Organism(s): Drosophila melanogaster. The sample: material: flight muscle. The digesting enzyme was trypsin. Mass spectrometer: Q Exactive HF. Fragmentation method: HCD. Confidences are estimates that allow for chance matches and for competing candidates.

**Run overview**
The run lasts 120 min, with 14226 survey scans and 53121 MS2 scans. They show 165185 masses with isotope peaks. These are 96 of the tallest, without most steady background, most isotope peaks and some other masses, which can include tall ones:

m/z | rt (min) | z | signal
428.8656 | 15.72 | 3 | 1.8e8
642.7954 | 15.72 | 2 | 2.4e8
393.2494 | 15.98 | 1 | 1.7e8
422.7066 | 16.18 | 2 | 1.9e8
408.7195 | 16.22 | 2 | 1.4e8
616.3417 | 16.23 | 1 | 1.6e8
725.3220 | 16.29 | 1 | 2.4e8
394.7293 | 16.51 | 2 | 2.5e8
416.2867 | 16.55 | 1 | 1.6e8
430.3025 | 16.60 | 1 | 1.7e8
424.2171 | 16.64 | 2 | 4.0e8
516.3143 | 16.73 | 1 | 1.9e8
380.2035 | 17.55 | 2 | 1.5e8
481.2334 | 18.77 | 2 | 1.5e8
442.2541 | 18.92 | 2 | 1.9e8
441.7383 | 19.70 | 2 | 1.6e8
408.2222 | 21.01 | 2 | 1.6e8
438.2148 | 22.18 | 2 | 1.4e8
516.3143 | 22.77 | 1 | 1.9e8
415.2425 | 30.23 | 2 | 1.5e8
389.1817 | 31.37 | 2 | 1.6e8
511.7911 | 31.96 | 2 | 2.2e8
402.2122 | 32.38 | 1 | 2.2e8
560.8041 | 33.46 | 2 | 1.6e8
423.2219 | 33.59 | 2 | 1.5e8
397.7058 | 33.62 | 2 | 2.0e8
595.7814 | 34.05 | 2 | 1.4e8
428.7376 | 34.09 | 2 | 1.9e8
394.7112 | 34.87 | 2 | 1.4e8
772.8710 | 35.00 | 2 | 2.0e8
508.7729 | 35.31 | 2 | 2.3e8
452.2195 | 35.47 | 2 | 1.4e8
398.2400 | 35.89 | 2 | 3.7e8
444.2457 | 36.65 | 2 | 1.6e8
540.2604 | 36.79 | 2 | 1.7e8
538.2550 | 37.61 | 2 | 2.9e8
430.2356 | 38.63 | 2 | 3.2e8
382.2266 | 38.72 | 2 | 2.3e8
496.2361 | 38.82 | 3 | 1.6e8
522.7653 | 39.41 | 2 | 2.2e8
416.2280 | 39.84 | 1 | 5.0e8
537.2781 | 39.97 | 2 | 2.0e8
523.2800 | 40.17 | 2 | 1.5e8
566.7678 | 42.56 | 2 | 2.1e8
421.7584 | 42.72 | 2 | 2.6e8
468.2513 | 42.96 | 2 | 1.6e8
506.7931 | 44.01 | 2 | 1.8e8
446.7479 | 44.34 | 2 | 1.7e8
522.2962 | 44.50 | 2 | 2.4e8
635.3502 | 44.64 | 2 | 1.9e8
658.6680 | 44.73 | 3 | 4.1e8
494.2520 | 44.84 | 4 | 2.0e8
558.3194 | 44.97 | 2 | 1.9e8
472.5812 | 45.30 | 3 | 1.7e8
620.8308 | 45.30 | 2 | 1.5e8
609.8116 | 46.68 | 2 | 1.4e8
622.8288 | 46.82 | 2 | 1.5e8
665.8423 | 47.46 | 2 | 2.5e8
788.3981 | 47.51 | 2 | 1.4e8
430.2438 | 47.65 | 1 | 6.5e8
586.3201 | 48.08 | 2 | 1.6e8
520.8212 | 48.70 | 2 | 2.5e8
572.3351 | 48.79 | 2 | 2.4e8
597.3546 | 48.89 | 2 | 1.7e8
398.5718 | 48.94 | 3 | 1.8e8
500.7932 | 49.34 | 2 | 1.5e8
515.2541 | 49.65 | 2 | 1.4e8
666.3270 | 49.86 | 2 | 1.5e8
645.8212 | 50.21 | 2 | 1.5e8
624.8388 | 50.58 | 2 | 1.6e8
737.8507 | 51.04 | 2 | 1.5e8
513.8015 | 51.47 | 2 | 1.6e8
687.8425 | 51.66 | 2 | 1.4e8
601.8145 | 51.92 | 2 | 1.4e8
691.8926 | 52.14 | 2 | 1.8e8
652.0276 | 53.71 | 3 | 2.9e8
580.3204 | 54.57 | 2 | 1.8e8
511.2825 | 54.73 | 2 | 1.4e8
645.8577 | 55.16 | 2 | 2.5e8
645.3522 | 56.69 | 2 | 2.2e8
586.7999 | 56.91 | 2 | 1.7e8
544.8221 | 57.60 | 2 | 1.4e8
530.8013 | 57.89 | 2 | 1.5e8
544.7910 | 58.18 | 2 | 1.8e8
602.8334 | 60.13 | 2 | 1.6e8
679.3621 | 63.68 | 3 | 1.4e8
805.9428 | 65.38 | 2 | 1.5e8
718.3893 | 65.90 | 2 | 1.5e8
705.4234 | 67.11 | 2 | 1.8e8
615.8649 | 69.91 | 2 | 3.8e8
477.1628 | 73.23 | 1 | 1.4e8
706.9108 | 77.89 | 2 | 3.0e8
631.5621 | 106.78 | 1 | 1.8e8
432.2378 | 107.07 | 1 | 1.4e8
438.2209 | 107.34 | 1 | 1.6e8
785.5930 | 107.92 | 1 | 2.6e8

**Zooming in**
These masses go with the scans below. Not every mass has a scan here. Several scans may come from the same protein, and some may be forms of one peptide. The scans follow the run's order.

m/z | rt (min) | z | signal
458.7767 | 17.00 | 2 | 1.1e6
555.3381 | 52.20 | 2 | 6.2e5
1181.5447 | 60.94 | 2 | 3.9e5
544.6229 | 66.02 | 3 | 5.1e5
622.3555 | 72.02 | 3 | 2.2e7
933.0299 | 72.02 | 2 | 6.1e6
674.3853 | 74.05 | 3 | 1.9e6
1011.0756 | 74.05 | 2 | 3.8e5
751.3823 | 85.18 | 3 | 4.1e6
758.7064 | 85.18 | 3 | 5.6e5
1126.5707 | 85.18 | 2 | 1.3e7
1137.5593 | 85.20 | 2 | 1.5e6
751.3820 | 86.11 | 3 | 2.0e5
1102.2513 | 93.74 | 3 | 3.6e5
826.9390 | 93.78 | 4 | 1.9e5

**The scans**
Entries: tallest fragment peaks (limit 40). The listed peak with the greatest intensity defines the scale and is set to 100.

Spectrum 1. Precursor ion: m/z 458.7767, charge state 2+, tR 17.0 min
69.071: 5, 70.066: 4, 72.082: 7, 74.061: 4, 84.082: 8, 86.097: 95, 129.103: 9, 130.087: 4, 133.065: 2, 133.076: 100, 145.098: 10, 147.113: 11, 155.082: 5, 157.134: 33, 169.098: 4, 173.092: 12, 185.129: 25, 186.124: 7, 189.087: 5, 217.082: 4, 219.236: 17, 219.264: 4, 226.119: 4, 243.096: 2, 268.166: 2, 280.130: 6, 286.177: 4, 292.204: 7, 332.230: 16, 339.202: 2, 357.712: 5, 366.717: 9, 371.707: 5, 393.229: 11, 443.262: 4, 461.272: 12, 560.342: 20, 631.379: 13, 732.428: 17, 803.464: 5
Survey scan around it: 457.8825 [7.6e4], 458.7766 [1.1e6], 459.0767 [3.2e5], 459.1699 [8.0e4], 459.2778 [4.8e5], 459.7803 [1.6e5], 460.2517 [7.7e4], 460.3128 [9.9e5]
Matched peaks: y1 (147.113), y2 (332.230), y3 (461.272), y4 (560.342), y5 (631.379), y6 (732.428), y6 2+ (366.717), y7 (803.464), b2 (185.129), b3 (286.177), y1-H2O (129.103), y1-NH3 (130.087), y3-H2O (443.262), y6-H2O 2+ (357.712), y7-H2O 2+ (393.229), b3-H2O (268.166), b4-H2O (339.202), a2 (157.134), int AT-CO (145.098), int AT-H2O (155.082), int AT (173.092), imm. V (72.082), imm. T (74.061), imm. K-NH3 (84.082), imm. L/I (86.097)
Best hit: IATAVEK[+57.0215]K
Estimated confidence: 75%
From: Enolase (Eno, P15007), if the peptide is right

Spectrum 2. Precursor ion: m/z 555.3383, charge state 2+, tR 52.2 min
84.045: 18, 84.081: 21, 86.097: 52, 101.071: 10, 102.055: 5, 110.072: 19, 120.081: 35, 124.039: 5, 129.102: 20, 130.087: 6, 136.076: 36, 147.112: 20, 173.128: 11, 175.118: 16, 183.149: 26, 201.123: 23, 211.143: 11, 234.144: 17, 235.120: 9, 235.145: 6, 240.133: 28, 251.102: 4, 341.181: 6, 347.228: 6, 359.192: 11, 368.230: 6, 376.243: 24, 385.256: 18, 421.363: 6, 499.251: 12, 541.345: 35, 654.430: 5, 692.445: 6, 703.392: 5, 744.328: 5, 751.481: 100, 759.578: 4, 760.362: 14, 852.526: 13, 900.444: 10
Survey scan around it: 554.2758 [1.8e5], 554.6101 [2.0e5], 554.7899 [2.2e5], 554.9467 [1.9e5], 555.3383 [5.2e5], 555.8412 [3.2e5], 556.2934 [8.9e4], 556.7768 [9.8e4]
Matched peaks: y1 (175.118), y3 (385.256), y5 (541.345), y6 (654.430), y7 (751.481), y7 2+ (376.243), y8 (852.526), b4 (359.192), y3-NH3 (368.230), b3-H2O (240.133), b4-H2O (341.181), int TV-CO (173.128), int PI-CO (183.149), int TV (201.123), int PI (211.143), imm. L/I (86.097)
Best hit: GTVTPIGVPLR
Estimated confidence: 99%
From: Mitochondrial E3 ubiquitin protein ligase 1 (Mul1, Q9VZJ9)

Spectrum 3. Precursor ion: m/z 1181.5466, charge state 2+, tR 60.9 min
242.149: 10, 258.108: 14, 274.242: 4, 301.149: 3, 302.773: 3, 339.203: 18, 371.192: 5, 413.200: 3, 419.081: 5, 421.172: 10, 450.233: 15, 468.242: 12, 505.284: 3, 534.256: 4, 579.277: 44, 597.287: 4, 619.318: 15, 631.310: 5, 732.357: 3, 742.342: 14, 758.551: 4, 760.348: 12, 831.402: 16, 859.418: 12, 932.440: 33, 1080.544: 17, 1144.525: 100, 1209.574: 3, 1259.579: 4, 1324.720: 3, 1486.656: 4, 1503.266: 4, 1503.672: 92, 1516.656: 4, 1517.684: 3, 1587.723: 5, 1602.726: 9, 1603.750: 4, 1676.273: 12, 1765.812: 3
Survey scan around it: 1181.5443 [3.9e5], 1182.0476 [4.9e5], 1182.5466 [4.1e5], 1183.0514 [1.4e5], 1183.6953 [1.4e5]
Matched peaks: y6 (619.318), y8 (831.402), y9 (932.440), y11 (1144.525), y14 (1503.672), y15 (1602.726), y16 (1765.812), b4 (468.242), b5 (597.287), b6 (760.348), b7 (859.418), y14-NH3 (1486.656), b4-H2O (450.233), b5-H2O (579.277), b6-H2O (742.342), a6 (732.357), int IQ (242.149), int QE (258.108), int PIQ (339.203), int IQE (371.192), int QEY (421.172), int IQEY (534.256), int PIQEY (631.310)
Best hit: EPIQEYVPFDPDTPDQSASAR
Estimated confidence: 90%
From: Putative OPA3-like protein CG13603 (CG13601, Q9VCG3)

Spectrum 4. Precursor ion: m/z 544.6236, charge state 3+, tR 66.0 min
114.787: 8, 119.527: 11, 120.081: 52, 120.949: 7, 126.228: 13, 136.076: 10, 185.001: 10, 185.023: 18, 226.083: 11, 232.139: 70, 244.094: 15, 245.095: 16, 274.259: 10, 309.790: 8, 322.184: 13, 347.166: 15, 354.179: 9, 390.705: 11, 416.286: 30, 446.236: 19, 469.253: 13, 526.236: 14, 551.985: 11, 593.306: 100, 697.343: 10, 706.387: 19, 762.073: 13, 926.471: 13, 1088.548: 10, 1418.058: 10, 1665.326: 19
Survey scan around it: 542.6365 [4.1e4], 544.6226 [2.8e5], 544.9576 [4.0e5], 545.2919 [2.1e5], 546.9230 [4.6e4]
Matched peaks: y2 (232.139), y3 (347.166), y4 (446.236), y5 (593.306), y6 (706.387), b3 (322.184), b4 (469.253), b8 (926.471), b7-H2O 2+ (390.705), imm. F (120.081)
Best hit: ALHFLDTQIFVDGR
Estimated confidence: 99%
From: Putative OPA3-like protein CG13603 (CG13601, Q9VCG3)

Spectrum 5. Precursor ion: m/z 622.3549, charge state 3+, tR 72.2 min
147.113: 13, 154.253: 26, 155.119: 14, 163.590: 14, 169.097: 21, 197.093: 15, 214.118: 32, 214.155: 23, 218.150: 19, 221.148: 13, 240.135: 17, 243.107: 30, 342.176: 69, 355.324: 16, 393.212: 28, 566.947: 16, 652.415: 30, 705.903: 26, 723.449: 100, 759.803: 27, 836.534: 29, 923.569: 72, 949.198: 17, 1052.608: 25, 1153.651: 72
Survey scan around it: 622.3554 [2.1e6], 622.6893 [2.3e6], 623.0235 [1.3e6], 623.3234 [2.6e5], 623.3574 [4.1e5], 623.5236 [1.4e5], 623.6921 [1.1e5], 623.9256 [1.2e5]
Matched peaks: y1 (147.113), y2 (218.150), y6 (652.415), y7 (723.449), y8 (836.534), y9 (923.569), y10 (1052.608), y11 (1153.651), y14 2+ (705.903), b2 (214.118), b3 (342.176), b2-NH3 (197.093), int NQ (243.107)
Best hit: VNQIGTVTESIAAHLLAK
Estimated confidence: 99%
From: Enolase (Eno, P15007)

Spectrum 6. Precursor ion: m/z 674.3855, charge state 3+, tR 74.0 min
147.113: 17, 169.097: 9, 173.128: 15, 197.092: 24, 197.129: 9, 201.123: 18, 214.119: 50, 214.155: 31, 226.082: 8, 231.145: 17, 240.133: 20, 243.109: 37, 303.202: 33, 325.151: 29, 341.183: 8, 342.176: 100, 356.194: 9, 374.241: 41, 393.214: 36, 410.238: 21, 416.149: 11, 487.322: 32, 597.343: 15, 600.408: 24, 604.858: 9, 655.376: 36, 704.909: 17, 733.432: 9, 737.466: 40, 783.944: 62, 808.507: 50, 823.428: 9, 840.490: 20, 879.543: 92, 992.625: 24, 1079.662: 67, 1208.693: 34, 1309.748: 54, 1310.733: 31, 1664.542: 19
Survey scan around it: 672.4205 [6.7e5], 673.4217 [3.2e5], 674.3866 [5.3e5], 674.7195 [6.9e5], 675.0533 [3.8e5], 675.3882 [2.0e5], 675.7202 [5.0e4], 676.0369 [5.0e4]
Relative to scan 5, the neutral mass is about 156.09 Da heavier. The peaks in common include scan 5's b2, b3 and y1. Shifted by that mass: scan 5's y2 to 374.241 (y3 here), y6 to 808.507 (y7 here), y7 to 879.543 (y8 here), y8 to 992.625 (y9 here), y9 to 1079.662 (y10 here).
Matched peaks: y1 (147.113), y2 (303.202), y3 (374.241), y4 (487.322), y5 (600.408), y6 (737.466), y7 (808.507), y8 (879.543), y9 (992.625), y10 (1079.662), y11 (1208.693), y11 2+ (604.858), y12 (1309.748), y12 2+ (655.376), y13 2+ (704.909), y15 2+ (783.944), y16 2+ (840.490), b2 (214.119), b3 (342.176), b2-NH3 (197.092), b3-NH3 (325.151), int TV-CO (173.128), int TV (201.123), int NQ (243.109), int NQI (356.194)
Best hit: VNQIGTVTESIAAHLLAK[+27.9949]K
Estimated confidence: 90%
From: Enolase (Eno, P15007)

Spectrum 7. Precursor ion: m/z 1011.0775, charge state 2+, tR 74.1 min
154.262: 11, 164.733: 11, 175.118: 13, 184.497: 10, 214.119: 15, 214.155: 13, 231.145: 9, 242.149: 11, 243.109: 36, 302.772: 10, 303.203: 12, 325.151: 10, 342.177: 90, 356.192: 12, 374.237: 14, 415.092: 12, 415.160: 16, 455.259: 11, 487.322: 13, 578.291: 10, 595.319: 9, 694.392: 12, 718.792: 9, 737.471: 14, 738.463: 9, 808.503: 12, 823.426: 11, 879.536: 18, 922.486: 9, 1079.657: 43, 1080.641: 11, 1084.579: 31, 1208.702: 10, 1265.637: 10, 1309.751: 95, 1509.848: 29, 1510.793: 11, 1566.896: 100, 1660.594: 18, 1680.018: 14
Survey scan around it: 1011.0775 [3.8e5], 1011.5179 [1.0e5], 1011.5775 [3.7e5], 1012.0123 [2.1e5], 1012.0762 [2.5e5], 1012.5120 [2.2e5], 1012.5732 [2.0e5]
Same neutral mass as scan 6, at another charge and at about the same time. Recurring here: that scan's y3, y4, y6, y7, y8, y10, y11 and y12.
Matched peaks: y2 (303.203), y3 (374.237), y4 (487.322), y6 (737.471), y7 (808.503), y8 (879.536), y10 (1079.657), y11 (1208.702), y12 (1309.751), y14 (1509.848), y15 (1566.896), b2 (214.119), b3 (342.177), b4 (455.259), b3-NH3 (325.151), b6-H2O (595.319), b7-H2O (694.392), int QI-CO (214.155), int QI (242.149), int NQ (243.109), int NQI (356.192)
Best hit: VNQIGTVTESIAAHLLAK[+27.9949]K
Estimated confidence: 90%
From: Enolase (Eno, P15007)

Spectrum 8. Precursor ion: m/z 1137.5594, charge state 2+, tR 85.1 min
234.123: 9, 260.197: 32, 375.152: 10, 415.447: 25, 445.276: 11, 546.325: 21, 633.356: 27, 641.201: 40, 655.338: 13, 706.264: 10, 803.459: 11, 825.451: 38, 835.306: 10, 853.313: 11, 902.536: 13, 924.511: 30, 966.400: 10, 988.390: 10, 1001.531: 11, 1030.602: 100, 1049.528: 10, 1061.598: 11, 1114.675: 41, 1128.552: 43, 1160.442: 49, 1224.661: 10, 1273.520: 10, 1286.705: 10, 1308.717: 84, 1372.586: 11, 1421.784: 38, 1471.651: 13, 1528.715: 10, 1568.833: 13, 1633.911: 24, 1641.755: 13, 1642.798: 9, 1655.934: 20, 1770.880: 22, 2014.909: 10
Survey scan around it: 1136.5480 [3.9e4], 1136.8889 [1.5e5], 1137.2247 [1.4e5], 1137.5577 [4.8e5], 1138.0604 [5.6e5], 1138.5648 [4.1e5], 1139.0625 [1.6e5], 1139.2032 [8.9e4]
Matched peaks: y2 (260.197), y4 (445.276), y5 (546.325), y6 (633.356), y8 (803.459), y9 (902.536), y11 (1114.675), y13 (1308.717), y14 (1421.784), b4 (375.152), b7 (706.264), b8 (853.313), b9 (966.400), b11 (1160.442), b12 (1273.520), b13 (1372.586), b14 (1471.651), b16 (1641.755), b20 (2014.909), b8-H2O (835.306), precursor-H2O 2+ (1128.552)
Best hit: SGETEDSFIGDLVVGLSTGQIK plus a sodium ion in place of a proton (+21.982 Da), site not determined
Estimated confidence: 90%
From: Enolase (Eno, P15007)

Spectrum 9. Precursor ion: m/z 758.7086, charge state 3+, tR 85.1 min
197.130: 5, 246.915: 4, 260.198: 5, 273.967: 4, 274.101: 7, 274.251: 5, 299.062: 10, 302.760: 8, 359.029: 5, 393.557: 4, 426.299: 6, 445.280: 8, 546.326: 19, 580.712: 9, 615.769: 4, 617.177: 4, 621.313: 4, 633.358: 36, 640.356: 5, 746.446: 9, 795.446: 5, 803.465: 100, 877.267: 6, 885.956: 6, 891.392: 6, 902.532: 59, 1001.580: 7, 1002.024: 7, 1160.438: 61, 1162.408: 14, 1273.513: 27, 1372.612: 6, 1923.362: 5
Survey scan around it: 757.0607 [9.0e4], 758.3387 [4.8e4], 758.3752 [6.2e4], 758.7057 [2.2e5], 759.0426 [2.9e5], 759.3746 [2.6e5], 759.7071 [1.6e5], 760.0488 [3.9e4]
The same neutral mass as scan 8, at another charge and at about the same time. A modification may sit on another residue here, which would move the fragments between the two sites. Shared peaks include that scan's b12, b13, y2, y4, y5, y6, y8 and y9.
Matched peaks: y2 (260.198), y4 (445.280), y5 (546.326), y6 (633.358), y7 (746.446), y8 (803.465), y9 (902.532), y10 (1001.580), y17 2+ (885.956), b3 (274.101), b11 (1160.438), b12 (1273.513), b13 (1372.612)
Best hit: SGETEDSFIGDLVVGLSTGQIK, carrying a sodium ion in place of a proton (+21.982 Da) at an undetermined site
Estimated confidence: 90%
From: Enolase (Eno, P15007)

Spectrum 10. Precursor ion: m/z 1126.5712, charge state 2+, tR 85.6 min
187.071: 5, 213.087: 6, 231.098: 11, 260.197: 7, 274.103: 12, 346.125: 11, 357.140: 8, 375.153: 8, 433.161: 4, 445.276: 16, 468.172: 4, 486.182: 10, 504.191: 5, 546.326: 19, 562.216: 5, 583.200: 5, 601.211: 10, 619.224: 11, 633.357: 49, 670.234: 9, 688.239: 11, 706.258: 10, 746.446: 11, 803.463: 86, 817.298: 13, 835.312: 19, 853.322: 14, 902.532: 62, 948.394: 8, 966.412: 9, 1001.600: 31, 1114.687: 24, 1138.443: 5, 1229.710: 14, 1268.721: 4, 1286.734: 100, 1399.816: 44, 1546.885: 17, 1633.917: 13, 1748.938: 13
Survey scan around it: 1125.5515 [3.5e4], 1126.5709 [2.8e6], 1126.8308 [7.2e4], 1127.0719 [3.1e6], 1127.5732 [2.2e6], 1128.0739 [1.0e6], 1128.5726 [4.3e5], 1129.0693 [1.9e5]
Against scan 9, the neutral mass is about 21.98 Da lighter. Recurring here: scan 9's y2, y4, y5, y6, y7, y8, y9 and y10. Moved by the same mass: scan 9's b11 to 1138.443.
Matched peaks: y2 (260.197), y4 (445.276), y5 (546.326), y6 (633.357), y7 (746.446), y8 (803.463), y9 (902.532), y10 (1001.600), y11 (1114.687), y12 (1229.710), y13 (1286.734), y14 (1399.816), y15 (1546.885), y16 (1633.917), y17 (1748.938), b3 (274.103), b4 (375.153), b5 (504.191), b6 (619.224), b7 (706.258), b8 (853.322), b9 (966.412), b11 (1138.443), y13-H2O (1268.721), b4-H2O (357.140), b5-H2O (486.182), b6-H2O (601.211), b7-H2O (688.239), b8-H2O (835.312), b9-H2O (948.394), int GE (187.071), int ET-H2O (213.087), int ET (231.098), int TED (346.125)
Best hit: SGETEDSFIGDLVVGLSTGQIK
Estimated confidence: 99%
From: Enolase (Eno, P15007)

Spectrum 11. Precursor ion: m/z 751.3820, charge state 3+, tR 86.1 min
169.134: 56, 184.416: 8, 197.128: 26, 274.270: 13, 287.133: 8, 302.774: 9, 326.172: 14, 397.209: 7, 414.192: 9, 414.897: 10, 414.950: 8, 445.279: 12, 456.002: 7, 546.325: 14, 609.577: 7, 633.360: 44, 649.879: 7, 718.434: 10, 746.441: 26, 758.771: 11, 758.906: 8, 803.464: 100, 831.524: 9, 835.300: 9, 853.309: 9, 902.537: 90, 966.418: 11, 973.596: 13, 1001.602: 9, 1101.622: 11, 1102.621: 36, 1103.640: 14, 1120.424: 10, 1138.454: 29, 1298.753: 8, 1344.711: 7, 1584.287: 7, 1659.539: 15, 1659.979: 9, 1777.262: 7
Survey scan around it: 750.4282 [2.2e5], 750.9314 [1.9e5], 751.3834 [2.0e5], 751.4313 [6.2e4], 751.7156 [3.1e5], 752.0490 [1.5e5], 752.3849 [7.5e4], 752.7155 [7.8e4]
Same neutral mass as scan 10, in a different charge state. The peaks in common include scan 10's b11, y4, y5, y6, y7, y8, y9 and y10.
Matched peaks: y4 (445.279), y5 (546.325), y6 (633.360), y7 (746.441), y8 (803.464), y9 (902.537), y10 (1001.602), b9 (966.418), b11 (1138.454)
Best hit: SGETEDSFIGDLVVGLSTGQIK
Estimated confidence: 90%
From: Enolase (Eno, P15007)

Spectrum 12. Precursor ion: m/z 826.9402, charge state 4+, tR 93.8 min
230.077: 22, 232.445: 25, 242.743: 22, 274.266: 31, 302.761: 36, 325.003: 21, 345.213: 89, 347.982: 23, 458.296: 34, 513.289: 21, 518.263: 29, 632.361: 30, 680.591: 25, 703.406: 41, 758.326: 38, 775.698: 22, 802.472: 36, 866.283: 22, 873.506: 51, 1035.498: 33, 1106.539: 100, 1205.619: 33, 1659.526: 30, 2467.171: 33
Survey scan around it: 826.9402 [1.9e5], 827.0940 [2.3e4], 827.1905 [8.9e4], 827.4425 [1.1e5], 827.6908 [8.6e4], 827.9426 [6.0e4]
Matched peaks: y3 (345.213), y4 (458.296), y6 (632.361), y7 (703.406), y8 (802.472), y9 (873.506), b9 (1035.498), b9 2+ (518.263), b10 (1106.539), b11 (1205.619)
Best hit: EALQHLDEVAVQLEQSLGEAATVAVASSLPTK
Estimated confidence: 90%
From: Putative OPA3-like protein CG13603 (CG13601, Q9VCG3)

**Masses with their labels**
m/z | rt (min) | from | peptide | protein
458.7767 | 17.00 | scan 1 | IATAVEK[+57.0215]K (uncertain) | Eno, if the peptide is right
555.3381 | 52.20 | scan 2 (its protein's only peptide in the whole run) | GTVTPIGVPLR | Mul1 (rests on one peptide)
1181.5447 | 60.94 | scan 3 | EPIQEYVPFDPDTPDQSASAR | CG13601
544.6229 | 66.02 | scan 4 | ALHFLDTQIFVDGR | CG13601
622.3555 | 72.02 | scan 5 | VNQIGTVTESIAAHLLAK | Eno
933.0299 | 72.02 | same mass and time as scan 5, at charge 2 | VNQIGTVTESIAAHLLAK | Eno
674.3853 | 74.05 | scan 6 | VNQIGTVTESIAAHLLAK[+27.9949]K | Eno
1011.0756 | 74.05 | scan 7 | VNQIGTVTESIAAHLLAK[+27.9949]K | Eno
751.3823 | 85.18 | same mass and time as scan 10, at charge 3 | SGETEDSFIGDLVVGLSTGQIK | Eno
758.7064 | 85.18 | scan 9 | SGETEDSFIGDLVVGLSTGQIK plus a sodium ion in place of a proton (+21.982 Da), site not determined | Eno
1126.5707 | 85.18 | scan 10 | SGETEDSFIGDLVVGLSTGQIK | Eno
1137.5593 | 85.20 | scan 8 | SGETEDSFIGDLVVGLSTGQIK + a sodium ion in place of a proton (+21.982 Da) (site open) | Eno
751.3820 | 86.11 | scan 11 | SGETEDSFIGDLVVGLSTGQIK | Eno
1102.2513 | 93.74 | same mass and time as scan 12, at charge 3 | EALQHLDEVAVQLEQSLGEAATVAVASSLPTK | CG13601
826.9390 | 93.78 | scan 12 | EALQHLDEVAVQLEQSLGEAATVAVASSLPTK | CG13601

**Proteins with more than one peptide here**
- Scans 3, 4 and 12: 3 peptides of Putative OPA3-like protein CG13603 (CG13601, Q9VCG3). These scans cover residues 162-182, 201-214 and 220-251 of its 255 residues.
- Scans 5, 6, 7, 8, 9, 10 and 11: 3 peptides of Enolase (Eno, P15007). These scans cover residues 412-430 and 441-462 of its 500 residues. Scan 1 may belong here too.